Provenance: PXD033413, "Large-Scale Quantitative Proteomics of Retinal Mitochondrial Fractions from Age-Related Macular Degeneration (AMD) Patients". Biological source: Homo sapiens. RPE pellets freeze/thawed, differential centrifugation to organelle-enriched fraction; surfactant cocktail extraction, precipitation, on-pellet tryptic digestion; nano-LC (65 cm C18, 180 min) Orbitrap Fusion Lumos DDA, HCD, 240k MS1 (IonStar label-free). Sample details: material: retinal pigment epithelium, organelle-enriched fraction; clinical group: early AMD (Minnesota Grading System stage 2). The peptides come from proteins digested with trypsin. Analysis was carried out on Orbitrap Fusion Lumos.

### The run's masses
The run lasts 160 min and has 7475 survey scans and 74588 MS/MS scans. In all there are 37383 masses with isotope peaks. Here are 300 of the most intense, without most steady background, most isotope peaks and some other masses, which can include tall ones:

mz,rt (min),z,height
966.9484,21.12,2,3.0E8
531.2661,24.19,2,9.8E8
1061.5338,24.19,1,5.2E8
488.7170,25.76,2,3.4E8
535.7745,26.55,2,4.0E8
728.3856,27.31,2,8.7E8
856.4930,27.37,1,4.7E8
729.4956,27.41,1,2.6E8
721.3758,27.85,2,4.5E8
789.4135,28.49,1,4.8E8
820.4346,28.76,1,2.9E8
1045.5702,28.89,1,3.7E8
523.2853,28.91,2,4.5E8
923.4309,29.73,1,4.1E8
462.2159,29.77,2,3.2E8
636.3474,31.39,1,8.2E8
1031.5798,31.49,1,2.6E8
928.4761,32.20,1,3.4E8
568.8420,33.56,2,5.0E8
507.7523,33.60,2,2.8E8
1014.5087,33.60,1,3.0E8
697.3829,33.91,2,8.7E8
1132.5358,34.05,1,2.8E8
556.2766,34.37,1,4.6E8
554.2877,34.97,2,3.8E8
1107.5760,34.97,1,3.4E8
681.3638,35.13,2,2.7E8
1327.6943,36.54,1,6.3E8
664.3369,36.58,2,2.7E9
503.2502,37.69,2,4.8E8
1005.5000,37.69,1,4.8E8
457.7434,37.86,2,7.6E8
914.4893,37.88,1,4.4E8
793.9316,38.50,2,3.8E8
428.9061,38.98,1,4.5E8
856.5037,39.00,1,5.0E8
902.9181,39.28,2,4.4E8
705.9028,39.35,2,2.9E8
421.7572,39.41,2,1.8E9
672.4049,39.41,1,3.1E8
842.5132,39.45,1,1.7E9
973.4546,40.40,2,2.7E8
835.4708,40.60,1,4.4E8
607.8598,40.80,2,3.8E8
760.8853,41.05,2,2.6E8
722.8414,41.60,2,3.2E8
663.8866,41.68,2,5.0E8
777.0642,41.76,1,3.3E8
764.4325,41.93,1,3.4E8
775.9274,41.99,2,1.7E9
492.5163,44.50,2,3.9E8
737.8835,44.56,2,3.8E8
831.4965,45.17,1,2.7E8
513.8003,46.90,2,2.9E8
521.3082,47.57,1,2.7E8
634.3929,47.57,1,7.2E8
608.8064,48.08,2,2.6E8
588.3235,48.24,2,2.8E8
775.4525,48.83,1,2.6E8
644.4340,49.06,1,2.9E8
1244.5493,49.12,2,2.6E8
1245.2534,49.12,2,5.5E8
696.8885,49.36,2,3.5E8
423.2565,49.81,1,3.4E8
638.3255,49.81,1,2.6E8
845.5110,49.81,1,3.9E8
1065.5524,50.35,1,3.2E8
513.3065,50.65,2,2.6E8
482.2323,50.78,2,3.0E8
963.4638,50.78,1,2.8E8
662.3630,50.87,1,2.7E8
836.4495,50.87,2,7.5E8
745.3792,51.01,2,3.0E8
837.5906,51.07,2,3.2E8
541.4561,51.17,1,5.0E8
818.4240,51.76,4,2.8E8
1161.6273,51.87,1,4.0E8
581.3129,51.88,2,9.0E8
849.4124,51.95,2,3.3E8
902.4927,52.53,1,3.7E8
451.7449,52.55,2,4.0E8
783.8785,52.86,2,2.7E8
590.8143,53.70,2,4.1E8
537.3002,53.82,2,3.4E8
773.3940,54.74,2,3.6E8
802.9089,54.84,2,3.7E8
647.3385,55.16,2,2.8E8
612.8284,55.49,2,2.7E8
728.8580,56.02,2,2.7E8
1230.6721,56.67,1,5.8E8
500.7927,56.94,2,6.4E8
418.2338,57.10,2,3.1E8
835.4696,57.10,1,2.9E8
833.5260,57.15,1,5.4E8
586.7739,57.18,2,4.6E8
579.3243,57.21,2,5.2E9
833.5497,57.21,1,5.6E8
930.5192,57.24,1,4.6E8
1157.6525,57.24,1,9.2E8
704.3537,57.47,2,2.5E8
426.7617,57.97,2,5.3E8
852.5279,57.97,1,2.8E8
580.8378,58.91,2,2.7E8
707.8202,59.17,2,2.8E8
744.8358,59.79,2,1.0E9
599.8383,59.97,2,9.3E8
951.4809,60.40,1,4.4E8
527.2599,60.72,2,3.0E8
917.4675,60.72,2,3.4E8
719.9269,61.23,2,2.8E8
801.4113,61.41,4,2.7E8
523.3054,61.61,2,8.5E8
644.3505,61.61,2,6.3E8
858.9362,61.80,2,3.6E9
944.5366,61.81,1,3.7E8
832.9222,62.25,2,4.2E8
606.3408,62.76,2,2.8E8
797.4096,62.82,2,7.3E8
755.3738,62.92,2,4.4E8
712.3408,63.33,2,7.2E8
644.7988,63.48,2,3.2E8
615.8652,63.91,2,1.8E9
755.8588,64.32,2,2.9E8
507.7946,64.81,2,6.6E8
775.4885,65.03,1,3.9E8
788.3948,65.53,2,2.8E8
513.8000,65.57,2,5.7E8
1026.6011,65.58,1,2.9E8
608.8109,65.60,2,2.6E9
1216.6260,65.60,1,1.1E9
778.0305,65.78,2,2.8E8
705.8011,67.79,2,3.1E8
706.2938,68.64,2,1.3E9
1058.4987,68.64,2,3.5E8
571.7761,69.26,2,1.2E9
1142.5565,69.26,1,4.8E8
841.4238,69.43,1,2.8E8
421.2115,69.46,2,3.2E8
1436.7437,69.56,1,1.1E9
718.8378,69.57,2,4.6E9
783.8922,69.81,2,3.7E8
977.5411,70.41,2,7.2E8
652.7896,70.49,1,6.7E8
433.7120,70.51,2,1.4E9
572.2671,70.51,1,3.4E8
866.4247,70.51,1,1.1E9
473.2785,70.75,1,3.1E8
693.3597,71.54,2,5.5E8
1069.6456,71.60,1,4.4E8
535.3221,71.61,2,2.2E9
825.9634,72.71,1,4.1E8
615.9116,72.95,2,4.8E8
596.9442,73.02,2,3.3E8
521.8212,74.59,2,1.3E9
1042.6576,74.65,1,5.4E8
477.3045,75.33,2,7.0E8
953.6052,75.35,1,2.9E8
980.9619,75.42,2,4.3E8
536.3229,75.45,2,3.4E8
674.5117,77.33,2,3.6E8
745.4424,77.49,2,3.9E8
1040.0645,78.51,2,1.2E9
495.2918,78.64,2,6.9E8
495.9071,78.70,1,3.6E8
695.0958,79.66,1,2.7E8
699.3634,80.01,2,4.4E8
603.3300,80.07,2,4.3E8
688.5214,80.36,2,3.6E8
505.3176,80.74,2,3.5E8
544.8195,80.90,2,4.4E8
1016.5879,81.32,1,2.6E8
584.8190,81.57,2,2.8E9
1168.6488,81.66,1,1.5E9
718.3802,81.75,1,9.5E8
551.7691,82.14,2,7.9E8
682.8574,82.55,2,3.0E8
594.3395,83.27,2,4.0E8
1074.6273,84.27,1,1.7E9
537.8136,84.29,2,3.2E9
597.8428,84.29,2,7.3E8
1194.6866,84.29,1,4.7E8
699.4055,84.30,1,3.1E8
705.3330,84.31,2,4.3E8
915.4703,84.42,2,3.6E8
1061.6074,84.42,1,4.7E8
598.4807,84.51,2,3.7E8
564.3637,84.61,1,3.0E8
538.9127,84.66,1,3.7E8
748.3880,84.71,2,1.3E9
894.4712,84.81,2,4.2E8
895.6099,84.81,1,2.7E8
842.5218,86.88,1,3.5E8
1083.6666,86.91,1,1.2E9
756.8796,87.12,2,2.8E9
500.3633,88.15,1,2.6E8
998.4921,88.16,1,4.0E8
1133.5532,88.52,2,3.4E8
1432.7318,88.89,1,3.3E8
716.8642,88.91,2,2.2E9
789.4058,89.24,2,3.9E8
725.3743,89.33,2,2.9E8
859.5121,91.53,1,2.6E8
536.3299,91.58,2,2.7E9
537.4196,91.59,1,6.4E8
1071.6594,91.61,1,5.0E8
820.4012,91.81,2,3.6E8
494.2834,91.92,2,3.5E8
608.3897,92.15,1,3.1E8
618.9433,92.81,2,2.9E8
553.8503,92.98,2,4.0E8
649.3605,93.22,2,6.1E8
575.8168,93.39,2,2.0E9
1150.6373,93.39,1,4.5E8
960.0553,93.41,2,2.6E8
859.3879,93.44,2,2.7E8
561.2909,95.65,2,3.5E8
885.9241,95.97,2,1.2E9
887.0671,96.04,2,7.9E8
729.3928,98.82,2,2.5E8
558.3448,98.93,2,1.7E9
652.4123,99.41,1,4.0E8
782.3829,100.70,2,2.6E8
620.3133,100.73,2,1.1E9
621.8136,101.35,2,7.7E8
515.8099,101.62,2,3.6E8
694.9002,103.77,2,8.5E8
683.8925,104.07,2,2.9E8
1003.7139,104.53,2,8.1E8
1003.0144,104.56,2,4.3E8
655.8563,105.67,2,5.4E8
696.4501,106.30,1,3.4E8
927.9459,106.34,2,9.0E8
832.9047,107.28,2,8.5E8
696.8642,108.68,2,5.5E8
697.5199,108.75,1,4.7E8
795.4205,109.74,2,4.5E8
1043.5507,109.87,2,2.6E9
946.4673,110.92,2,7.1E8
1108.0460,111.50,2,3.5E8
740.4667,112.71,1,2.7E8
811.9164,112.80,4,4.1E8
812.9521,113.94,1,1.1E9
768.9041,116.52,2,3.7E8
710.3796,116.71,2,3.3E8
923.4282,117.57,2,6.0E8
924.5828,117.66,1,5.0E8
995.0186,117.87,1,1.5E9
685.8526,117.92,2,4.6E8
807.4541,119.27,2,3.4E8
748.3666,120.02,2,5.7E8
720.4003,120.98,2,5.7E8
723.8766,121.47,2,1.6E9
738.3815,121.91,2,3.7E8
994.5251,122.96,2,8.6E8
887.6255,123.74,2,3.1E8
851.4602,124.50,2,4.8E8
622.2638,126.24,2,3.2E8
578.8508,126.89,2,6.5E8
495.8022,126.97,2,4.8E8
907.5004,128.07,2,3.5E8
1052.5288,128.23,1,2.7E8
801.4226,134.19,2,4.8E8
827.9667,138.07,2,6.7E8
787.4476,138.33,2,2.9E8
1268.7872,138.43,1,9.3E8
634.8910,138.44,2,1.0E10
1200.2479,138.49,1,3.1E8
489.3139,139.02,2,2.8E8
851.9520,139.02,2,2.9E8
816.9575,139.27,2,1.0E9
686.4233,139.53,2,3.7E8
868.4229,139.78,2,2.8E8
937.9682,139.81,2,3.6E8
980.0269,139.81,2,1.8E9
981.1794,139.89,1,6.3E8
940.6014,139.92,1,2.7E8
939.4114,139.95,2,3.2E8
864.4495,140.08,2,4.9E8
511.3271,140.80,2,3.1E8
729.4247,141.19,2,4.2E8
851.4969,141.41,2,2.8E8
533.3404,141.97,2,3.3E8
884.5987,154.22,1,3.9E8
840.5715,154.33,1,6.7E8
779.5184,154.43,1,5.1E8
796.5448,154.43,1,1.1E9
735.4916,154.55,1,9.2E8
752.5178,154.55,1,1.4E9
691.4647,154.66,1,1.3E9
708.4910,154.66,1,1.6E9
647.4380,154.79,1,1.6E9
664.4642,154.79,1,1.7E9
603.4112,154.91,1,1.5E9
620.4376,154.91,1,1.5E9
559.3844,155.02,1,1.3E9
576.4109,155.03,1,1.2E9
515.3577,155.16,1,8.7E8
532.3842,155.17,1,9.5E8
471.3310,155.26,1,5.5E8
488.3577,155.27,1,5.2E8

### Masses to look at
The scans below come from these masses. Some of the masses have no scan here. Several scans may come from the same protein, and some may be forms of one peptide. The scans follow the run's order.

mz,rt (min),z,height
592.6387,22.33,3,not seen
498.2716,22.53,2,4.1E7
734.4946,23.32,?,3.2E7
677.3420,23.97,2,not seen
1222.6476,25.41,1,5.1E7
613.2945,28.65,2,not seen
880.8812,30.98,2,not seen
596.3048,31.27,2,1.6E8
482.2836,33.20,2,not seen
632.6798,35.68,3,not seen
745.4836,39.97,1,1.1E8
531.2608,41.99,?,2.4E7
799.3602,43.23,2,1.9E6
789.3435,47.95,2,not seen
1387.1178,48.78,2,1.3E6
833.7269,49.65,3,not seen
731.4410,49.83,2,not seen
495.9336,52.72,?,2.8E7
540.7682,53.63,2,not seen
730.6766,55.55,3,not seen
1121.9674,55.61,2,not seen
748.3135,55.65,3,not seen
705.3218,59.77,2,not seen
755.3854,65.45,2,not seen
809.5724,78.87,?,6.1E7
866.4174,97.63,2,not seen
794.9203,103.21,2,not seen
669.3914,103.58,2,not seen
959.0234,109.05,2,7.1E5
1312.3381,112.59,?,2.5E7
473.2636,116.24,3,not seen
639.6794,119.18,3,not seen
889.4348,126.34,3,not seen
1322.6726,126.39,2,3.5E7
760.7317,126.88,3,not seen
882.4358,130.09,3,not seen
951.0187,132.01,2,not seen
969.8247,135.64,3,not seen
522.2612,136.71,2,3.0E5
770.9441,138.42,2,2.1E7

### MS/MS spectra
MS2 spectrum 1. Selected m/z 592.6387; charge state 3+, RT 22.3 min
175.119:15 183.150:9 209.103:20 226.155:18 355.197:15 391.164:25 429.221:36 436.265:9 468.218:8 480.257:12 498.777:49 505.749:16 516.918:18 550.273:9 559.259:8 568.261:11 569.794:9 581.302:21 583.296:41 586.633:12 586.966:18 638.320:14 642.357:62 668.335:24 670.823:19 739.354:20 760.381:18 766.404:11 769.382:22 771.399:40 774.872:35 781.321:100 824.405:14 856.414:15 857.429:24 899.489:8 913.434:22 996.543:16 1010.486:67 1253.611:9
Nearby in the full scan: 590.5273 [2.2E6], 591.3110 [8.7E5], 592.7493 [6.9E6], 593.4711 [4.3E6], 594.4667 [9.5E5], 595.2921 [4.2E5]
Assigned peaks: y(1) = 175.119, AH internal = 209.103, KP internal = 226.155, b(4) = 436.265, HSDK internal = 468.218, y(4) = 480.257, y(10)^2 = 505.749, y(15)^3 = 516.918, y(11)^2 = 569.794, y(5) = 581.302, parent-H2O^3 = 586.633, parent-NH3^3 = 586.966, b(6) = 638.320, y(6) = 668.335, y(13)^2 = 670.823, y(14)^2 = 739.354, y(7) = 769.382, y(15)^2 = 774.872, y(16)^2 = 824.405, y(8) = 856.414, y(9) = 913.434, y(10) = 1010.486, y(12) = 1253.611
Rank 1: KVAHSDKPGSTSTASFR [99%]
From: Vesicle-associated membrane protein-associated protein A (VAPA, Q9P0L0)

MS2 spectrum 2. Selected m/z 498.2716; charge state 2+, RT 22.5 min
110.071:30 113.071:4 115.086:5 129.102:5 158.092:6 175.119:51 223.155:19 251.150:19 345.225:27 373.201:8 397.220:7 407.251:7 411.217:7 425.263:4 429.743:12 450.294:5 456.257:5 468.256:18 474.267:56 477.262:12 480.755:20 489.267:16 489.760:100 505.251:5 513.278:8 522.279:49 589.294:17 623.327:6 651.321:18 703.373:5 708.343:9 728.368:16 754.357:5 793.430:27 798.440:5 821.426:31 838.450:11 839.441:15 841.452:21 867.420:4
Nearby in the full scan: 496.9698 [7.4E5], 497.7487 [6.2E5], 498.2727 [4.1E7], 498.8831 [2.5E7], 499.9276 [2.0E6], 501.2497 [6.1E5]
Assigned peaks: immonium H = 110.071, y(1)-NH3 = 158.092, y(1) = 175.119, a(2) = 223.155, b(2) = 251.150, y(3) = 345.225, y(6)^2 = 373.201, b(3) = 407.251, b(7)^2 = 411.217, y(7)^2 = 429.743, y(4)-H2O = 456.257, y(4) = 474.267, parent-H2O^2 = 489.267, parent-NH3^2 = 489.760, b(4)-NH3 = 505.251, b(4) = 522.279, y(5) = 589.294, a(5) = 623.327, b(5) = 651.321, b(6) = 708.343, y(6)-NH3 = 728.368, a(7) = 793.430, b(7) = 821.426, y(7)-NH3 = 841.452
Rank 1: HLRDEGLR [99%]
From: Vesicle-associated membrane protein-associated protein A (VAPA, Q9P0L0)

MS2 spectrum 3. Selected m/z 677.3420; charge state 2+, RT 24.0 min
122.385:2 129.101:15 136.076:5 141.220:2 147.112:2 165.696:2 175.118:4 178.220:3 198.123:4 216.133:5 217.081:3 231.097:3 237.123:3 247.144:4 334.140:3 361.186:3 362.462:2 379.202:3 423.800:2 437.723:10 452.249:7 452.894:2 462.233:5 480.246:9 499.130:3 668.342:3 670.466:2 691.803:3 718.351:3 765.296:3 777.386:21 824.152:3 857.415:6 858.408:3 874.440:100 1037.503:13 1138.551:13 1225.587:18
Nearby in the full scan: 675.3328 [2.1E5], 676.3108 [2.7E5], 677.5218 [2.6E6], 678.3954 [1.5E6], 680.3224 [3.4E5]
Assigned peaks: immonium Y = 136.076, y(1) = 175.118, b(2)-H2O = 198.123, b(2) = 216.133, y(8)^2 = 437.723, a(4) = 452.249, b(4)-H2O = 462.233, b(4) = 480.246, parent-H2O^2 = 668.342, y(7) = 777.386, y(8)-NH3 = 857.415, y(8) = 874.440, y(9) = 1037.503, y(10) = 1138.551, y(11) = 1225.587
Rank 1: KSTYPPSGPTYR [99%]
From: Acid ceramidase (ASAH1, Q13510)

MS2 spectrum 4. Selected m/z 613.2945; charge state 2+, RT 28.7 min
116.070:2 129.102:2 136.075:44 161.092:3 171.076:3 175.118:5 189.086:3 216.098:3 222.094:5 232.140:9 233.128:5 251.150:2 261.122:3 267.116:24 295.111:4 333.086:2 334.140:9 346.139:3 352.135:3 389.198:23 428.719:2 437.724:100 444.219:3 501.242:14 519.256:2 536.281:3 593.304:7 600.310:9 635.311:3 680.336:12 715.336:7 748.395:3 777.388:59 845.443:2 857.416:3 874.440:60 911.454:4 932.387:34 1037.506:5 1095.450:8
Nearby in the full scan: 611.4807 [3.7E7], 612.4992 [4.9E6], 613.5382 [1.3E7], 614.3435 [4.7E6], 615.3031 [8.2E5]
Relative to scan 3, the neutral mass is about 128.10 Da lighter. Recurring here: scan 3's y(1), y(7), y(8), y(8)^2 and y(9).
Assigned peaks: immonium Y = 136.075, a(2) = 161.092, b(2)-H2O = 171.076, y(1) = 175.118, b(2) = 189.086, YP-CO internal = 233.128, YP internal = 261.122, b(3)-H2O = 334.140, y(7)^2 = 389.198, y(8)-H2O^2 = 428.719, y(8)^2 = 437.724, y(9)^2 = 519.256, y(4) = 536.281, y(5) = 593.304, y(6) = 680.336, y(7) = 777.388, y(8)-NH3 = 857.416, y(8) = 874.440, y(9) = 1037.506
Rank 1: STYPPSGPTYR [99%]
From: Acid ceramidase (ASAH1, Q13510)

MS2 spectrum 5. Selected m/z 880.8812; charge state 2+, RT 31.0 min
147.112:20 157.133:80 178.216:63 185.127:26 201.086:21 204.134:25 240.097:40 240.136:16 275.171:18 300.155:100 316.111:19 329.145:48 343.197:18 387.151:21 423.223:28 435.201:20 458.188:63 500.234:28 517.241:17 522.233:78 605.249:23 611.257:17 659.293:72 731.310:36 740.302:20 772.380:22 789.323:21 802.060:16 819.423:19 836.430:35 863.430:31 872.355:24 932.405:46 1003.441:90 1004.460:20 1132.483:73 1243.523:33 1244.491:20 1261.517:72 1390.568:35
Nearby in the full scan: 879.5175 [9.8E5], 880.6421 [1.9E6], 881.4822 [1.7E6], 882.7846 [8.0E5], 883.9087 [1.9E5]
Assigned peaks: y(1) = 147.112, a(2) = 157.133, b(2) = 185.127, AE internal = 201.086, y(2) = 204.134, y(3) = 275.171, b(3) = 300.155, DAE internal = 316.111, y(4) = 435.201, y(8)-NH3^2 = 458.188, b(5) = 500.234, y(5) = 522.233, y(6) = 659.293, y(13)^2 = 731.310, b(7)-H2O = 740.302, y(7) = 772.380, y(8) = 932.405, y(9) = 1003.441, y(10) = 1132.483, y(11)-H2O = 1243.523, y(11)-NH3 = 1244.491, y(11) = 1261.517, y(12) = 1390.568
Rank 1: ALDAEEEAC[+57.0215]LHSC[+57.0215]AGK [99%]
From: Mitochondrial import inner membrane translocase subunit Tim10 B (TIMM10B, Q9Y5J6)

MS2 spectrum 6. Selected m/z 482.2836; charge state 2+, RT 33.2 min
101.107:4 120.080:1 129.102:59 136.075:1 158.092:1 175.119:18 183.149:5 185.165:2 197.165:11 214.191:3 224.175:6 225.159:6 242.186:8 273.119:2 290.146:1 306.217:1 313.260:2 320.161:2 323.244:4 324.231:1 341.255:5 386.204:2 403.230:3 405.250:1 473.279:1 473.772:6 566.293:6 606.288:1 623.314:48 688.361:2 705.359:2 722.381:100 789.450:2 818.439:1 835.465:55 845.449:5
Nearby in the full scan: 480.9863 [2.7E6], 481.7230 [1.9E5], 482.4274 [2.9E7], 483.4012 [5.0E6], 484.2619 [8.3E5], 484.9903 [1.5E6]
Assigned peaks: a(1) = 101.107, immonium Y = 136.075, y(1)-NH3 = 158.092, y(1) = 175.119, a(2) = 214.191, b(2)-H2O = 224.175, b(2)-NH3 = 225.159, b(2) = 242.186, y(2)-NH3 = 273.119, y(2) = 290.146, a(3) = 313.260, VGY internal = 320.161, b(3)-H2O = 323.244, b(3)-NH3 = 324.231, b(3) = 341.255, y(3)-NH3 = 386.204, y(3) = 403.230, parent-H2O^2 = 473.279, parent-NH3^2 = 473.772, y(4) = 566.293, y(5)-NH3 = 606.288, y(5) = 623.314, y(6)-NH3 = 705.359, y(6) = 722.381, b(7) = 789.450, y(7)-NH3 = 818.439, y(7) = 835.465
Rank 1: KLVGYLDR [99%]
From: Prosaposin (PSAP, P07602)

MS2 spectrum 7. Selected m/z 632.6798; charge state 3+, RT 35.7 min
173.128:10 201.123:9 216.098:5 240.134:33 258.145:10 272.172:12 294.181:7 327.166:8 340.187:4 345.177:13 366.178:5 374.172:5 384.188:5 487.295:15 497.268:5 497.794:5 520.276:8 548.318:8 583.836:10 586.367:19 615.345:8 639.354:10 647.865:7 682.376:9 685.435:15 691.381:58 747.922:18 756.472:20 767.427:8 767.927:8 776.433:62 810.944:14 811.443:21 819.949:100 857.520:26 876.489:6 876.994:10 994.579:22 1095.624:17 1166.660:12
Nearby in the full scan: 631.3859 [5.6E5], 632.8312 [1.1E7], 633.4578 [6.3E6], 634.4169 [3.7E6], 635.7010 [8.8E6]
Assigned peaks: SL-CO internal = 173.128, SL internal = 201.123, SQ internal = 216.098, b(3)-H2O = 240.134, b(3) = 258.145, y(2) = 272.172, b(4)-H2O = 327.166, b(4) = 345.177, b(5)-H2O = 384.188, y(4) = 487.295, b(6)-H2O = 497.268, y(9)^2 = 497.794, y(10)^2 = 548.318, y(11)^2 = 583.836, y(5) = 586.367, y(12)-NH3^2 = 639.354, y(12)^2 = 647.865, y(13)-H2O^2 = 682.376, y(6) = 685.435, y(13)^2 = 691.381, y(14)^2 = 747.922, y(7) = 756.472, y(15)-H2O^2 = 767.427, y(15)-NH3^2 = 767.927, y(15)^2 = 776.433, y(16)-H2O^2 = 810.944, y(16)-NH3^2 = 811.443, y(16)^2 = 819.949, y(8) = 857.520, y(17)^2 = 876.489, y(17)^2 iso1 = 876.994, y(9) = 994.579, y(10) = 1095.624, y(11) = 1166.660
Rank 1: GSLSGLSQATHTAVVSKPR [99%]
From: Transmembrane and coiled-coil domains protein 2 (TMCC2, O75069)

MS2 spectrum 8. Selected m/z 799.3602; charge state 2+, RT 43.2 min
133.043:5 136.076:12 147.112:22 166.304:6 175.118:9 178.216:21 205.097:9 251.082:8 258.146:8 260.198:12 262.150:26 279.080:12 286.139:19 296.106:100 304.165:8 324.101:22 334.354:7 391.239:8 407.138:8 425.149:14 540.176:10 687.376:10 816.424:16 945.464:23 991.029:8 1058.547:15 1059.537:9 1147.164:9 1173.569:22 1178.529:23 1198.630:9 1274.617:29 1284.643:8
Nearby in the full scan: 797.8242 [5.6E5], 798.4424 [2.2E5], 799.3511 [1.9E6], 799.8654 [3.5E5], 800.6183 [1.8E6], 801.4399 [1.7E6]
Assigned peaks: a(1) = 133.043, immonium Y = 136.076, y(1) = 147.112, y(2) = 260.198, a(2) = 296.106, b(2) = 324.101, b(3)-H2O = 407.138, b(3) = 425.149, b(4) = 540.176, y(6) = 687.376, y(7) = 816.424, y(8) = 945.464, y(9) = 1058.547, y(10) = 1173.569, y(11) = 1274.617
Rank 1: C[+57.0215]YTDLEENQNALK [99%]
From: Regulator of microtubule dynamics protein 2 (RMDN2, Q96LZ7)

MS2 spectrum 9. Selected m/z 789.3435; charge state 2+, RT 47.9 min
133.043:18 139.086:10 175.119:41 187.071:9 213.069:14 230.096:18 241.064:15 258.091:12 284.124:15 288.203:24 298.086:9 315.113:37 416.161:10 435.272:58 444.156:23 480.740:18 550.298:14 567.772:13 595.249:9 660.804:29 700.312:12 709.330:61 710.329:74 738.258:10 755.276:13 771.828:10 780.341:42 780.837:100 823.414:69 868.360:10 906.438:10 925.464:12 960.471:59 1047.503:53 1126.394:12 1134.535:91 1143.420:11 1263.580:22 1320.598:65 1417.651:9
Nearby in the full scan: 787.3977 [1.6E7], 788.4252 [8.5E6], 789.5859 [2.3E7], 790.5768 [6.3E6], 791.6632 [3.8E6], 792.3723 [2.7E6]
Assigned peaks: a(1) = 133.043, y(1) = 175.119, GE internal = 187.071, a(2) = 230.096, b(2) = 258.091, PGE internal = 284.124, y(2) = 288.203, b(3) = 315.113, a(4) = 416.161, y(3) = 435.272, b(4) = 444.156, y(7)^2 = 480.740, y(4) = 550.298, y(9)^2 = 567.772, PGESSH internal = 595.249, y(11)^2 = 660.804, y(12)^2 = 709.330, y(5) = 710.329, b(7) = 755.276, parent-H2O^2 = 780.341, parent-NH3^2 = 780.837, y(6) = 823.414, b(8) = 868.360, y(7) = 960.471, y(8) = 1047.503, y(9) = 1134.535, b(10) = 1143.420, y(10) = 1263.580, y(11) = 1320.598, y(12) = 1417.651
Rank 1: C[+57.0215]PGESSHIC[+57.0215]DFIR [99%]
From: Palmitoyl-protein thioesterase 1 (PPT1, P50897)

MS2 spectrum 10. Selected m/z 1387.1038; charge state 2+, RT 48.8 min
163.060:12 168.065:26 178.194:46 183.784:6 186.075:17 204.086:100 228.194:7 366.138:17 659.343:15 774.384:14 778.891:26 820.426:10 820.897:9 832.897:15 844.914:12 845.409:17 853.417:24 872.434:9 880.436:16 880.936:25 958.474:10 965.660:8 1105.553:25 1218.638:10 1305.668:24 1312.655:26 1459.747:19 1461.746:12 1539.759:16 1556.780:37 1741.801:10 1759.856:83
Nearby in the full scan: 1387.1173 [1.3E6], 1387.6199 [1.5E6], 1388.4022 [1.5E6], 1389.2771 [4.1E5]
Assigned peaks: ox HexNAc-2H2O = 168.065, ox HexNAc-H2O = 186.075, ox HexNAc = 204.086, ox HexHexNAc = 366.138, y(5) = 659.343, Y0^2 = 778.891, y(7) = 845.409, b(8)-H2O = 880.436, y(9) = 1105.553, y(10) = 1218.638, y(11) = 1305.668, Y0 = 1556.780, Y1 = 1759.856
Rank 1: N[+1216.4229]HSIFLADINQER [90%]
From: Palmitoyl-protein thioesterase 1 (PPT1, P50897)

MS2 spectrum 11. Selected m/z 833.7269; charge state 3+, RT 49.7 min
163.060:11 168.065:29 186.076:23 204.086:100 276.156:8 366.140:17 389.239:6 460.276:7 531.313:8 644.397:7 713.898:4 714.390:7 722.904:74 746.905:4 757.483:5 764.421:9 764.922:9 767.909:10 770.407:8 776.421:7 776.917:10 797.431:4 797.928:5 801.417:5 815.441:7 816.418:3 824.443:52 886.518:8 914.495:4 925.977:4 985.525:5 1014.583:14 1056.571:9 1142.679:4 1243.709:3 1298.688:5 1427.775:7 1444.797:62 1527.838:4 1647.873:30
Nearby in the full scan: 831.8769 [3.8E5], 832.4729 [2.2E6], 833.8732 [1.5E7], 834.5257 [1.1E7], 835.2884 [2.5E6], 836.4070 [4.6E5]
Assigned peaks: ox HexNAc-2H2O = 168.065, ox HexNAc-H2O = 186.076, ox HexNAc = 204.086, y(2) = 276.156, ox HexHexNAc = 366.140, y(3) = 389.239, y(4) = 460.276, y(5) = 531.313, y(6) = 644.397, Y0^2 = 722.904, y(7) = 757.483, b(7) = 801.417, Y1^2 = 824.443, y(8) = 886.518, b(8) = 914.495, Y2^2 = 925.977, b(9) = 985.525, y(9) = 1014.583, b(10) = 1056.571, y(10) = 1142.679, y(11) = 1243.709, b(12) = 1298.688, Y0 = 1444.797, Y1 = 1647.873
Rank 1: N[+1054.3700]STKQEILAALEK [90%]
From: Prosaposin (PSAP, P07602)

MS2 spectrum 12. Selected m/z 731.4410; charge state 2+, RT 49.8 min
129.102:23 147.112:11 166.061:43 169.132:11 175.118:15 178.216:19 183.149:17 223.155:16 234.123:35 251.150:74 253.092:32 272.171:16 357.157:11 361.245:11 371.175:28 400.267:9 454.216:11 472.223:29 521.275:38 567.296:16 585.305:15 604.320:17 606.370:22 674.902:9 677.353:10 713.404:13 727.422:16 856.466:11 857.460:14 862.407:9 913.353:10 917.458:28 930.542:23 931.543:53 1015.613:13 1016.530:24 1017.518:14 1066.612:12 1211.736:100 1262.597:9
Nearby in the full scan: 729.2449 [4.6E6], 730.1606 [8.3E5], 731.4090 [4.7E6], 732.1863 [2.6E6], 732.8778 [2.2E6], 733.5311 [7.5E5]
Assigned peaks: y(1)-H2O = 129.102, y(1) = 147.112, a(2) = 223.155, b(2) = 251.150, y(11)^2 = 606.370, y(12)^2 = 674.902, y(9) = 1015.613, y(11) = 1211.736
Rank 1: IHPVDKLTIQGLK [90%]
From: Aconitate hydratase, mitochondrial (ACO2, Q99798)

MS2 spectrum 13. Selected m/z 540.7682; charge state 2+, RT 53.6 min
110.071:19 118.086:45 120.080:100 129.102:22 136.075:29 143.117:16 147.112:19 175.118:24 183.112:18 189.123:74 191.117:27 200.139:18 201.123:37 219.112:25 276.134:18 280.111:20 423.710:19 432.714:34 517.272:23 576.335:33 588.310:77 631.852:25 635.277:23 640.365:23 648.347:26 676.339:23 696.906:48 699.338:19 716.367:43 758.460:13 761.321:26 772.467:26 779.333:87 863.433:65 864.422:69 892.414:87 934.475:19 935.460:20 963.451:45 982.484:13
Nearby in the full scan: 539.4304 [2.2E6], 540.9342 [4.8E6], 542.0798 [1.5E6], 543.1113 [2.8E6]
Assigned peaks: y(1) = 118.086, immonium F = 120.080, y(2) = 189.123, b(5) = 635.277, b(7)-H2O = 761.321, b(7) = 779.333, a(8) = 864.422, b(8) = 892.414, a(9) = 935.460, b(9) = 963.451
Rank 1: TDFRDGSIAV [90%]
From: 2-hydroxyacyl-CoA lyase 2 (ILVBL, A1L0T0)

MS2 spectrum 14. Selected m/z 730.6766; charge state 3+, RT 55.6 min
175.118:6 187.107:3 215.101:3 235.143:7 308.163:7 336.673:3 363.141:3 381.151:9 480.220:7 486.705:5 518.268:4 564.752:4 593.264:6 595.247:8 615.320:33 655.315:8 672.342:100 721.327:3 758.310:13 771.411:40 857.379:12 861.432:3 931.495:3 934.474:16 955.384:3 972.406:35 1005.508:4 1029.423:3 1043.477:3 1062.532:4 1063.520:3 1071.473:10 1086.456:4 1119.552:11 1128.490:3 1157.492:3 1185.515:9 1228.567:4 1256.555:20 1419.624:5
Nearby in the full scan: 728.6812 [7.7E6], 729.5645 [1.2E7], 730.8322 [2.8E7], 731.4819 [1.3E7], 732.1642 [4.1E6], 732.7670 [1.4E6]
Assigned peaks: y(1) = 175.118, VD-CO internal = 187.107, VD internal = 215.101, y(5)^2 = 308.163, y(6)^2 = 336.673, b(3)-H2O = 363.141, b(3) = 381.151, b(4) = 480.220, b(8)^2 = 486.705, y(4) = 518.268, b(10)^2 = 564.752, b(11)^2 = 593.264, b(5) = 595.247, y(5) = 615.320, y(6)-NH3 = 655.315, y(6) = 672.342, b(6) = 758.310, y(7) = 771.411, b(7) = 857.379, y(8) = 934.474, b(8)-NH3 = 955.384, b(8) = 972.406, y(9) = 1005.508, a(9) = 1043.477, y(10) = 1062.532, b(9) = 1071.473, y(11) = 1119.552, b(10) = 1128.490, b(11) = 1185.515, b(12) = 1256.555, b(13) = 1419.624
Rank 1: NEHVDYVDVGGAYVGPTQNR [99%]
From: Amine oxidase [flavin-containing] A (MAOA, P21397)

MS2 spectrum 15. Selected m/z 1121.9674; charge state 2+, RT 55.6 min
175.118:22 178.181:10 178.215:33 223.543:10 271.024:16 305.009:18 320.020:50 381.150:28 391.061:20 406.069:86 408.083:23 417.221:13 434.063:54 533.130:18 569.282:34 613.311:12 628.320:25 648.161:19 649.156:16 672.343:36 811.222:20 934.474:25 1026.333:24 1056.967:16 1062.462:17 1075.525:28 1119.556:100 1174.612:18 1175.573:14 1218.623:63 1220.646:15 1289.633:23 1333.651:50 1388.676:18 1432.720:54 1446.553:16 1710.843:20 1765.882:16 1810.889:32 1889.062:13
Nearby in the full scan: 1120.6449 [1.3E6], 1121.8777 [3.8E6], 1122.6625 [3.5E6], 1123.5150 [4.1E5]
Relative to scan 14, the neutral mass is about 52.91 Da heavier. The peaks in common include scan 14's y(1), y(6), y(8) and y(11). Moved by the same mass: that scan's b(3) to 434.063, b(4) to 533.130, b(5) to 648.161, b(6) to 811.222.
Assigned peaks: y(1) = 175.118, E[+52.9115]H internal = 320.020, a(3) = 406.069, y(3) = 417.221, b(3) = 434.063, b(4) = 533.130, b(5) = 648.161, y(6) = 672.343, b(6) = 811.222, y(8) = 934.474, y(11) = 1119.556, y(12) = 1218.623, y(13) = 1333.651, y(14) = 1432.720
Rank 1: NEHVDYVDVGGAYVGPTQNR + an iron(III) ion in place of three protons (+52.911 Da) (site open) [90%]
From: Amine oxidase [flavin-containing] A (MAOA, P21397)

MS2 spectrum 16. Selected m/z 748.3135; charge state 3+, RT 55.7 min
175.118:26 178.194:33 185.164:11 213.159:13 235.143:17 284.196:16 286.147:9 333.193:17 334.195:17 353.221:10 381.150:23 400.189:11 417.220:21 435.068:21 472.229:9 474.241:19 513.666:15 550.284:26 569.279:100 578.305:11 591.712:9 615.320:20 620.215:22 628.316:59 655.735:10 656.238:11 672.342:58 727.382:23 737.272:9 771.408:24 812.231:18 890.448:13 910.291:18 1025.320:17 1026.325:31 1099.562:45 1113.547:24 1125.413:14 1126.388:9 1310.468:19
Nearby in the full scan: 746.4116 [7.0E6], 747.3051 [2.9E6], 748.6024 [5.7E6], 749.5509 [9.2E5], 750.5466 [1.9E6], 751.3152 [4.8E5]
Assigned peaks: y(1) = 175.118, b(3) = 381.150, y(3)-NH3 = 400.189, y(3) = 417.220, y(5) = 615.320, y(6) = 672.342, y(7) = 771.408, b(7) = 910.291, b(8) = 1025.320
Rank 1: NEHVDYVDVGGAYVGPTQNR and an iron(III) ion in place of three protons (+52.911 Da), position not fixed by the fragments [40%]; alternatively another sequence or form [60%]
From: Amine oxidase [flavin-containing] A (MAOA, P21397), if the peptide is right

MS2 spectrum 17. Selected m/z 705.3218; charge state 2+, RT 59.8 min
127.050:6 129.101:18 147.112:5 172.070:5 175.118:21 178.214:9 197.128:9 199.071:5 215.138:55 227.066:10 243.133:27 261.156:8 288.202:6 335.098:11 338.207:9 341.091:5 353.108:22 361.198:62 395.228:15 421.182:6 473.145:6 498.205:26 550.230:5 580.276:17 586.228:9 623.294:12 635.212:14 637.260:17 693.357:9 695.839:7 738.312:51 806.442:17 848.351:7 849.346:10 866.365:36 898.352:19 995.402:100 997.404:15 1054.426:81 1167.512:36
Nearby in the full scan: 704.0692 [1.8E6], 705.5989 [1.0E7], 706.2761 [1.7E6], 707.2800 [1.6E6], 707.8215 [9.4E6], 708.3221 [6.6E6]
Assigned peaks: y(1) = 175.118, a(2) = 215.138, b(2) = 243.133, b(3)-H2O = 338.207, b(4)-H2O = 395.228, y(3) = 421.182, y(4) = 550.230, y(5) = 637.260, y(6) = 738.312, y(7)-H2O = 848.351, y(7)-NH3 = 849.346, y(7) = 866.365, y(8) = 997.404, y(9) = 1054.426, y(10) = 1167.512
Rank 1: EILGMQTSEMDR [99%]
From: Sickle tail protein homolog (KIAA1217, Q5T5P2)

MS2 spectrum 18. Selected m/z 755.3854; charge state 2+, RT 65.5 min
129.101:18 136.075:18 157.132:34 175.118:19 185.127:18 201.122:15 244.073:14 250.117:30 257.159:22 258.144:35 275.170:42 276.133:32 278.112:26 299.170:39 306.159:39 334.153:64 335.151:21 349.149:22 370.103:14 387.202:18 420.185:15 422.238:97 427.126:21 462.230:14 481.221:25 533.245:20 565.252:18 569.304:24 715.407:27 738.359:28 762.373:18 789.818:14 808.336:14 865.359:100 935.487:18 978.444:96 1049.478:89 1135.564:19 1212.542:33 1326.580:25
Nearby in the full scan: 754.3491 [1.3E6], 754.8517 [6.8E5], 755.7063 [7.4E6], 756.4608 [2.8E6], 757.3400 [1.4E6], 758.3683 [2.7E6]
Assigned peaks: none made
Rank 1: not identified

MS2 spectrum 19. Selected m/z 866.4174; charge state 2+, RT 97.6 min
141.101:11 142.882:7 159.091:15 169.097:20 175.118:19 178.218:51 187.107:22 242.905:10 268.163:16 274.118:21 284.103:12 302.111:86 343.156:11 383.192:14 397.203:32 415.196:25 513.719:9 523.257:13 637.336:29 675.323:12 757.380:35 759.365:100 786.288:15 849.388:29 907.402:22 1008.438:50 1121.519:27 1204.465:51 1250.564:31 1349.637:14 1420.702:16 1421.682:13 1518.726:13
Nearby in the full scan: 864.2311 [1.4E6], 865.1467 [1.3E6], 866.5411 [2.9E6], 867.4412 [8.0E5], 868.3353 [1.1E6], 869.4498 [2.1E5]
Assigned peaks: PA-CO internal = 141.101, immonium W = 159.091, PA internal = 169.097, y(1) = 175.118, a(2) = 187.107, VPA internal = 268.163, b(4) = 383.192, PAVE internal = 397.203, b(10)-H2O^2 = 523.257, y(10)^2 = 675.323, y(12)^2 = 759.365, y(6) = 907.402, y(7) = 1008.438, y(8) = 1121.519, y(9) = 1250.564, y(10) = 1349.637, y(11) = 1420.702
Rank 1: DVPAVEITHTFW[+31.9898]ER [85%]; alternatively another sequence or form [15%]
From: Amine oxidase [flavin-containing] A (MAOA, P21397)

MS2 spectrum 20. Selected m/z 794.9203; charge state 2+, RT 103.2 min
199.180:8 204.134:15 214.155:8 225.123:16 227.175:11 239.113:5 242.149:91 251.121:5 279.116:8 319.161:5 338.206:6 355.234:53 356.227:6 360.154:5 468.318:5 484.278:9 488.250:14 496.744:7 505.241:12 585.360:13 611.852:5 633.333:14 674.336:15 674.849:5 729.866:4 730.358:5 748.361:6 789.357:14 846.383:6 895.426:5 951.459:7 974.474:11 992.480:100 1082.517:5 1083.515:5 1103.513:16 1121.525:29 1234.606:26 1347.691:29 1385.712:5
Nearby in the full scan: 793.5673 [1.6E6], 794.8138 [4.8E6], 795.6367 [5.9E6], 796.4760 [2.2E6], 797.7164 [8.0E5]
Assigned peaks: LL-CO internal = 199.180, y(2) = 204.134, a(2) = 214.155, b(2)-NH3 = 225.123, LL internal = 227.175, b(2) = 242.149, y(3) = 319.161, b(3)-NH3 = 338.206, b(3) = 355.234, PFD internal = 360.154, b(4) = 468.318, QLLE internal = 484.278, PFDK internal = 488.250, y(8)^2 = 496.744, y(4) = 505.241, y(5) = 633.333, y(12)-NH3^2 = 729.866, y(6) = 748.361, PFDKWD internal = 789.357, y(7) = 895.426, y(8)-H2O = 974.474, y(8) = 992.480, y(9)-H2O = 1103.513, y(9) = 1121.525, y(10) = 1234.606, y(11) = 1347.691, b(11) = 1385.712
Rank 1: LQLLEPFDKWDGK [99%]
From: Aconitate hydratase, mitochondrial (ACO2, Q99798)

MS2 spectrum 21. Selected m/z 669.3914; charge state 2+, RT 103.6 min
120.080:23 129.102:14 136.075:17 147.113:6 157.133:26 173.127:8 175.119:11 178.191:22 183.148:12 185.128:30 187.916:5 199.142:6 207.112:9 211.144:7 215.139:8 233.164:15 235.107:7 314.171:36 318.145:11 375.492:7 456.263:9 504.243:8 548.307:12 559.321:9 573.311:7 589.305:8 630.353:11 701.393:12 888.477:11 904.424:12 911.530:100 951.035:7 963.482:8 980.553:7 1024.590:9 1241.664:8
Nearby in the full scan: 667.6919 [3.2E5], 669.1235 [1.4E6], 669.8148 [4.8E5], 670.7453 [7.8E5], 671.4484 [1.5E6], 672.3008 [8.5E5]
Assigned peaks: a(2) = 157.133, y(1) = 175.119, LP-CO internal = 183.148, b(2) = 185.128, LP internal = 211.144, b(3) = 314.171, y(9)^2 = 456.263, y(5) = 559.321, y(6) = 630.353, y(7) = 701.393, y(9) = 911.530
Rank 1: ALELPLAASSIPR [99%]
From: Microtubule-associated protein 1S (MAP1S, Q66K74)

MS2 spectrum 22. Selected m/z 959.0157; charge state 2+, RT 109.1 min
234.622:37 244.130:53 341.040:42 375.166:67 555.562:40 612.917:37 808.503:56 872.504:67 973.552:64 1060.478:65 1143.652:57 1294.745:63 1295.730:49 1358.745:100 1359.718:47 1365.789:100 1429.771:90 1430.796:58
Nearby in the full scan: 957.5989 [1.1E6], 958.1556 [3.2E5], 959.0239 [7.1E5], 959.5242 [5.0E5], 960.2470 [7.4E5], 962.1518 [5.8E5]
Assigned peaks: b(3) = 244.130, b(4) = 375.166, y(7)-CH4SO = 808.503, y(7) = 872.504, y(8) = 973.552, y(10) = 1143.652, y(13)-CH4SO = 1294.745, y(13) = 1358.745, y(14)-CH4SO = 1365.789, y(14) = 1429.771
Rank 1: SVGMIAGGTGITPM[+15.9949]LQVIR [90%]
From: NADH-cytochrome b5 reductase 3 (CYB5R3, P00387)

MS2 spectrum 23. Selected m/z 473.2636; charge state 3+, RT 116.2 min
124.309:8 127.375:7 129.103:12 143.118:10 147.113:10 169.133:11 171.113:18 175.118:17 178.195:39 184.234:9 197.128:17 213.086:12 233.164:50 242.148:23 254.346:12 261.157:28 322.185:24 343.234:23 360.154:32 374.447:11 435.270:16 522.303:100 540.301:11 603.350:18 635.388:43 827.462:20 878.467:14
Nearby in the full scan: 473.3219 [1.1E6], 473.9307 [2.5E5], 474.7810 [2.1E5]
Assigned peaks: y(1) = 175.118, b(3) = 242.148, y(2) = 322.185, y(3) = 435.270, y(4) = 522.303, y(5) = 635.388, y(7) = 878.467
Rank 1: GALQAVDQLSLFR [99%]
From: 2-hydroxyacyl-CoA lyase 2 (ILVBL, A1L0T0)

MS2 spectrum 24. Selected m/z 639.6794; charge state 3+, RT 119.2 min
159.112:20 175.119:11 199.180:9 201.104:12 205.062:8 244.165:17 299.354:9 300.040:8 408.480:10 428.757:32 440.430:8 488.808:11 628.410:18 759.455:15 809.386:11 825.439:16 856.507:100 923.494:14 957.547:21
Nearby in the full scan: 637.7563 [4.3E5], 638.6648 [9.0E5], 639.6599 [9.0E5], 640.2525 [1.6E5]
Assigned peaks: a(2) = 159.112, y(1) = 175.119, GM[+15.9949] internal = 205.062, y(7)^2 = 428.757, y(5) = 628.410, y(6) = 759.455, y(7) = 856.507, y(8) = 957.547
Rank 1: SVGM[+15.9949]IAGGTGITPMLQVIR [90%]
From: NADH-cytochrome b5 reductase 3 (CYB5R3, P00387)

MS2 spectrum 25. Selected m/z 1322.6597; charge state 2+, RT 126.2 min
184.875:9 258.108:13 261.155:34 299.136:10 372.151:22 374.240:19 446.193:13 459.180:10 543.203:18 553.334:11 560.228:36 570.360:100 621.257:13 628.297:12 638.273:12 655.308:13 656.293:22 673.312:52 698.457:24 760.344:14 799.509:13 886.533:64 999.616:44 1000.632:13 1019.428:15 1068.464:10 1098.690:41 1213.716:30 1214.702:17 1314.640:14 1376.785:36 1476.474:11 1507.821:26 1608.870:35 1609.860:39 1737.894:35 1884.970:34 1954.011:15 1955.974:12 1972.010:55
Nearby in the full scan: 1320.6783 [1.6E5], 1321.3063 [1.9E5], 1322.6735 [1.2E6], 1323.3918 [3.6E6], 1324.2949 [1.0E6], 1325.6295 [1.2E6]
Assigned peaks: QE internal = 258.108, y(2) = 261.155, b(3)-H2O = 299.136, QEN internal = 372.151, y(3) = 374.240, b(4) = 446.193, SQEN internal = 459.180, b(5)-NH3 = 543.203, y(5)-NH3 = 553.334, b(5) = 560.228, y(5) = 570.360, b(6)-H2O = 655.308, b(6)-NH3 = 656.293, b(6) = 673.312, y(6) = 698.457, b(7) = 760.344, y(7) = 799.509, y(8) = 886.533, y(9) = 999.616, b(9)-NH3 = 1019.428, y(10) = 1098.690, y(11) = 1213.716, y(12) = 1376.785, y(13) = 1507.821, y(14) = 1608.870, y(14) iso1 = 1609.860, y(15) = 1737.894, y(16) = 1884.970, y(17)-H2O = 1954.011, y(17) = 1972.010
Rank 1: TSQENISFETMYDVLSTKPVLNK [99%]
From: Acid ceramidase (ASAH1, Q13510)

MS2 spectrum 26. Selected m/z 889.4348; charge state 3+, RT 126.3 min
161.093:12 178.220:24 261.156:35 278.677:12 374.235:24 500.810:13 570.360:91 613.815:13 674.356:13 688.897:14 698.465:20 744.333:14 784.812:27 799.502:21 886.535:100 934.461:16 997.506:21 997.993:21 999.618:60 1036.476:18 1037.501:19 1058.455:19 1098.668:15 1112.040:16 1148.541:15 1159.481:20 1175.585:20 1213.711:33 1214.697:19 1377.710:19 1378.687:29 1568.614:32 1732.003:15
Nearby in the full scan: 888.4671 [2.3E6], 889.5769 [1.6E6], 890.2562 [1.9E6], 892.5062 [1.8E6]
Relative to scan 25, this peptide measures about 21.98 Da heavier. Recurring here: scan 25's y(3), y(5), y(6), y(7), y(8), y(9), y(10) and y(11).
Assigned peaks: a(2) = 161.093, y(2) = 261.156, y(3) = 374.235, y(5) = 570.360, y(12)^2 = 688.897, y(6) = 698.465, y(7) = 799.502, y(8) = 886.535, y(17)^2 = 997.506, y(9) = 999.618, b(9) = 1058.455, y(10) = 1098.668, b(10) = 1159.481, y(20)^2 = 1175.585, y(11) = 1213.711, b(13) = 1568.614
Rank 1: TSQENISFETMYDVLSTKPVLNK with a sodium ion in place of a proton (+21.982 Da) (unlocalised) [90%]
From: Acid ceramidase (ASAH1, Q13510)

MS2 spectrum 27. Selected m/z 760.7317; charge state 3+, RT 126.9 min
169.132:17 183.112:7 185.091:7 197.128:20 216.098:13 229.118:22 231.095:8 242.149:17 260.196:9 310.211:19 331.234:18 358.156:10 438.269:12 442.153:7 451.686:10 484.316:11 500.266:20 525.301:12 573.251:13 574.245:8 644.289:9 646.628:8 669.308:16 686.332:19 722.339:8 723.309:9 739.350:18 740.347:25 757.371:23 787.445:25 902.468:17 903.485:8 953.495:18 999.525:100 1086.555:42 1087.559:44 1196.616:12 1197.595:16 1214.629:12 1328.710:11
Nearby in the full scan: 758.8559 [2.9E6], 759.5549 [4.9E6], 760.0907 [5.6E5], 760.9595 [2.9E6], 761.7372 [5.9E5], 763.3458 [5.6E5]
Assigned peaks: PV-CO internal = 169.132, SP internal = 185.091, PV internal = 197.128, TN internal = 216.098, b(2) = 229.118, ET internal = 231.095, LQ internal = 242.149, y(2) = 260.196, PVL internal = 310.211, y(3) = 331.234, PVLQ internal = 438.269, y(9)^2 = 500.266, PVLQS internal = 525.301, b(5) = 573.251, b(6)-NH3 = 669.308, b(6) = 686.332, b(7)-NH3 = 740.347, b(7) = 757.371, y(7) = 787.445, y(8) = 902.468, b(9) = 953.495, y(9) = 999.525, y(10) = 1086.555, y(10) iso1 = 1087.559, y(11)-NH3 = 1197.595
Rank 1: LDETNLAPVLQSPDGNWVALK [99%]
From: Rab effector MyRIP (MYRIP, Q8NFW9)

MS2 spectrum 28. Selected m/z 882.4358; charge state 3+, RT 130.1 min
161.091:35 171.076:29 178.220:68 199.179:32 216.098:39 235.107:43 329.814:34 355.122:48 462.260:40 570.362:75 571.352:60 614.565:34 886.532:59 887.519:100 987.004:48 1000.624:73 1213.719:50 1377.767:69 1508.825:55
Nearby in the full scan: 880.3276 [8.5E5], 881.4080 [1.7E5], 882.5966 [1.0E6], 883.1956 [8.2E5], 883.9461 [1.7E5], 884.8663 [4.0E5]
Relative to scan 25, this peptide measures about 0.98 Da heavier. Moved by the same mass: scan 25's y(5) to 571.352, y(8) to 887.519, y(12) to 1377.767, y(13) to 1508.825.
Assigned peaks: a(2) = 161.091, b(2)-H2O = 171.076, SQ internal = 216.098, y(5) = 571.352, y(8) = 887.519, y(17)^2 = 987.004, y(9) = 1000.624, y(12) = 1377.767, y(13) = 1508.825
Rank 1: TSQENISFETMYDVLSTKPVLN[+0.9840]K [80%]; alternatively another sequence or form [20%]
From: Acid ceramidase (ASAH1, Q13510), if the peptide is right

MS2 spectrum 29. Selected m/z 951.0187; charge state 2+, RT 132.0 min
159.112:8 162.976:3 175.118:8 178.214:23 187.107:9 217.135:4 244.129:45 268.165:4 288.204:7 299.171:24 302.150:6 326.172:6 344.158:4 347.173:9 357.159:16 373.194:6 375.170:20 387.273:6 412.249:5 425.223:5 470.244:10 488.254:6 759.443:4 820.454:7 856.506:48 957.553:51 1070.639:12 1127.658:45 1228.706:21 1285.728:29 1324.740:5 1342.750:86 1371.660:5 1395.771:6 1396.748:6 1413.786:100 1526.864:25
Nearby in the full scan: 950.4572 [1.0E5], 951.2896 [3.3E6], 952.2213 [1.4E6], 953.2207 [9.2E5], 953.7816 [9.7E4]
Against scan 24, the neutral mass is about 15.99 Da lighter. The peaks in common include that scan's y(1), y(6), y(7) and y(8).
Assigned peaks: a(2) = 159.112, y(1) = 175.118, b(2) = 187.107, b(3) = 244.129, y(2) = 288.204, IAGG internal = 299.171, GMI internal = 302.150, a(4) = 347.173, b(4)-H2O = 357.159, b(4) = 375.170, y(3) = 387.273, b(5)-H2O = 470.244, b(5) = 488.254, y(6) = 759.443, y(16)-H2O^2 = 820.454, y(7) = 856.506, y(8) = 957.553, y(9) = 1070.639, y(10) = 1127.658, y(11) = 1228.706, y(12) = 1285.728, y(13)-H2O = 1324.740, y(13) = 1342.750, y(14)-H2O = 1395.771, y(14)-NH3 = 1396.748, y(14) = 1413.786, y(15) = 1526.864
Rank 1: SVGMIAGGTGITPMLQVIR [99%]
From: NADH-cytochrome b5 reductase 3 (CYB5R3, P00387)

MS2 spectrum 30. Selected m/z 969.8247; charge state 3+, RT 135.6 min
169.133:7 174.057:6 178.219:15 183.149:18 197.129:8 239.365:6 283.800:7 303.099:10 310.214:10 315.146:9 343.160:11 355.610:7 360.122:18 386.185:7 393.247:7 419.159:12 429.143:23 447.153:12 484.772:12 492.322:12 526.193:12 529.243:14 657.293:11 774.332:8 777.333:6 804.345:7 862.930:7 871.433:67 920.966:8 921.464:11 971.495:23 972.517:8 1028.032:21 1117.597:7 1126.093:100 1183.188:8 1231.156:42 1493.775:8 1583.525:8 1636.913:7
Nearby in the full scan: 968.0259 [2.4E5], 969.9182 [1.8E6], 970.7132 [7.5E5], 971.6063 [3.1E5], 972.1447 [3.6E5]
Assigned peaks: PV-CO internal = 169.133, b(1) = 174.057, PV internal = 197.129, b(2) = 303.099, IPV internal = 310.214, b(3) = 360.122, a(4) = 419.159, b(4)-H2O = 429.143, b(4) = 447.153, y(10)^2 = 484.772, b(5)-H2O = 526.193, b(6) = 657.293, y(17)^2 = 871.433, y(18)^2 = 920.966, y(18)^2 iso1 = 921.464, y(19)^2 = 971.495, y(20)^2 = 1028.032, y(22)^2 = 1126.093, y(24)^2 = 1231.156
Rank 1: [+42.0106]-MEGSPIPVLTVPTAPYEDQRPAGGGGLR [90%]
From: Phosphoglucomutase-like protein 5 (PGM5, Q15124)

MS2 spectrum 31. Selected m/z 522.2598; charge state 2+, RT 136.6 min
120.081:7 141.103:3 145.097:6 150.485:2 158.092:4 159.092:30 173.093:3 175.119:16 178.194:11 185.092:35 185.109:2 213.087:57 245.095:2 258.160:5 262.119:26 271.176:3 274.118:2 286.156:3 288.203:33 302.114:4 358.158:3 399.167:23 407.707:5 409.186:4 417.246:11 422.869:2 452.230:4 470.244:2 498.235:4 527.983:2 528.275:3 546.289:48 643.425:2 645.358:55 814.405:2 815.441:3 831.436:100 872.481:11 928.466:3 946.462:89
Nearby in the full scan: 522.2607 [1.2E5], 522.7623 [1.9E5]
Assigned peaks: y(1)-NH3 = 158.092, immonium W = 159.092, y(1) = 175.119, a(2) = 185.092, b(2) = 213.087, WV-CO internal = 258.160, y(2)-NH3 = 271.176, DW-CO internal = 274.118, WV internal = 286.156, y(2) = 288.203, DW internal = 302.114, b(3) = 399.167, y(6)-NH3^2 = 407.707, y(3) = 417.246, a(4) = 470.244, b(4) = 498.235, y(4)-H2O = 528.275, y(4) = 546.289, y(5) = 645.358, y(6)-NH3 = 814.405, y(6) = 831.436, y(7) = 946.462
Rank 1: PDWVEELR [99%]
From: 2-hydroxyacyl-CoA lyase 2 (ILVBL, A1L0T0)

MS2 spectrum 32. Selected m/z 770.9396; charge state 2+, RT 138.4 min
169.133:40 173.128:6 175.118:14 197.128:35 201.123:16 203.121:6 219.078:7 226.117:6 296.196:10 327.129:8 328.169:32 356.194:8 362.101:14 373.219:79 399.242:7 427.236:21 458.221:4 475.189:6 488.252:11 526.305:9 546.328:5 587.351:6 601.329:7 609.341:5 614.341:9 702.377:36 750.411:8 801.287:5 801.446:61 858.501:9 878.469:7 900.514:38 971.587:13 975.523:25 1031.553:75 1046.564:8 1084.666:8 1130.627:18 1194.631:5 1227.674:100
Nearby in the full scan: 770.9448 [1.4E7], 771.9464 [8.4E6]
Assigned peaks: PV-CO internal = 169.133, a(2) = 173.128, y(1) = 175.118, PV internal = 197.128, b(2) = 201.123, b(3)-H2O = 296.196, PVM internal = 328.169, y(3)-NH3 = 356.194, y(3) = 373.219, PVMV internal = 427.236, PVMVV internal = 526.305, y(5) = 601.329, y(11)^2 = 614.341, y(6) = 702.377, y(7) = 801.446, y(8) = 900.514, y(9) = 1031.553, y(10) = 1130.627, y(11) = 1227.674
Rank 1: LSIPVMVVTLDPTR [99%]
From: Membralin (TMEM259, Q4ZIN3)
Likely co-fragmented peptide: DMDLVEVNEAFAPQYLAVER (3+), giving b(3) = 362.101, y(5) = 587.351, y(6) = 750.411, y(7) = 878.469, y(8) = 975.523, y(9) = 1046.564

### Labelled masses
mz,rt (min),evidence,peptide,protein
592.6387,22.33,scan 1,KVAHSDKPGSTSTASFR,VAPA
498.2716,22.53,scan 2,HLRDEGLR,VAPA
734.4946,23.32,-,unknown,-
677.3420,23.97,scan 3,KSTYPPSGPTYR,ASAH1
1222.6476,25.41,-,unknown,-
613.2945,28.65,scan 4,STYPPSGPTYR,ASAH1
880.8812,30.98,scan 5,ALDAEEEAC[+57.0215]LHSC[+57.0215]AGK,TIMM10B
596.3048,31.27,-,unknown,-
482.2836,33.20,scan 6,KLVGYLDR,PSAP
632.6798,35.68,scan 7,GSLSGLSQATHTAVVSKPR,TMCC2
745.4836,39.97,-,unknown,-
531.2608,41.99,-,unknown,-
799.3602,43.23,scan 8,C[+57.0215]YTDLEENQNALK,RMDN2
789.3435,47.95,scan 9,C[+57.0215]PGESSHIC[+57.0215]DFIR,PPT1
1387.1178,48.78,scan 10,N[+1216.4229]HSIFLADINQER,PPT1
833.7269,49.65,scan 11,N[+1054.3700]STKQEILAALEK,PSAP
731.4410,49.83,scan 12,IHPVDKLTIQGLK,ACO2
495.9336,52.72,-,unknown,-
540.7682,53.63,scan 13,TDFRDGSIAV,ILVBL
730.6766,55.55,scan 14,NEHVDYVDVGGAYVGPTQNR,MAOA
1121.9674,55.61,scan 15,"NEHVDYVDVGGAYVGPTQNR and an iron(III) ion in place of three protons (+52.911 Da), position not fixed by the fragments",MAOA
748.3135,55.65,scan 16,NEHVDYVDVGGAYVGPTQNR with an iron(III) ion in place of three protons (+52.911 Da); the site is not settled (only a guess),"MAOA, if the peptide is right"
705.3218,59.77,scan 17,EILGMQTSEMDR,KIAA1217
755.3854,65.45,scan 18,unknown,-
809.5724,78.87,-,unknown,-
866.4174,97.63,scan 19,DVPAVEITHTFW[+31.9898]ER,MAOA
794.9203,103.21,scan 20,LQLLEPFDKWDGK,ACO2
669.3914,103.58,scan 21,ALELPLAASSIPR,MAP1S
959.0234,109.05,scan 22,SVGMIAGGTGITPM[+15.9949]LQVIR,CYB5R3
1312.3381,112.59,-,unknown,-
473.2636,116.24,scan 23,GALQAVDQLSLFR,ILVBL
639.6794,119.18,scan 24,SVGM[+15.9949]IAGGTGITPMLQVIR,CYB5R3
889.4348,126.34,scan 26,TSQENISFETMYDVLSTKPVLNK with a sodium ion in place of a proton (+21.982 Da); the site is not settled,ASAH1
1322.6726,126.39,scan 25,TSQENISFETMYDVLSTKPVLNK,ASAH1
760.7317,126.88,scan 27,LDETNLAPVLQSPDGNWVALK,MYRIP
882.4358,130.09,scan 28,TSQENISFETMYDVLSTKPVLN[+0.9840]K (uncertain),"ASAH1, if the peptide is right"
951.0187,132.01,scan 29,SVGMIAGGTGITPMLQVIR,CYB5R3
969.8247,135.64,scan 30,[+42.0106]-MEGSPIPVLTVPTAPYEDQRPAGGGGLR,PGM5
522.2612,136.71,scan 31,PDWVEELR,ILVBL
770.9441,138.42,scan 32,LSIPVMVVTLDPTR,TMEM259

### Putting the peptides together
- Scans 1 and 2: 2 peptides of Vesicle-associated membrane protein-associated protein A (VAPA, Q9P0L0). These scans cover residues 195-202 and 205-221 of its 249 residues.
- Scans 3, 4, 25 and 26: 3 peptides of Acid ceramidase (ASAH1, Q13510). These scans cover residues 33-44 and 344-366 of its 395 residues. Scan 28 may belong here too.
- Scans 6 and 11: 2 peptides of Prosaposin (PSAP, P07602). These scans cover residues 414-421 and 426-438 of its 524 residues.
- Scans 9 and 10: 2 peptides of Palmitoyl-protein thioesterase 1 (PPT1, P50897). These scans cover residues 152-164 and 197-209 of its 306 residues.
- Scans 12 and 20: 2 peptides of Aconitate hydratase, mitochondrial (ACO2, Q99798). These scans cover residues 565-577 and 718-730 of its 780 residues.
- Scans 13, 23 and 31: 3 peptides of 2-hydroxyacyl-CoA lyase 2 (ILVBL, A1L0T0). These scans cover residues 158-170, 416-423 and 623-632 of its 632 residues.
- Scans 14, 15 and 19: 2 peptides of Amine oxidase [flavin-containing] A (MAOA, P21397). These scans cover residues 57-76 and 480-493 of its 527 residues. Scan 16 may belong here too.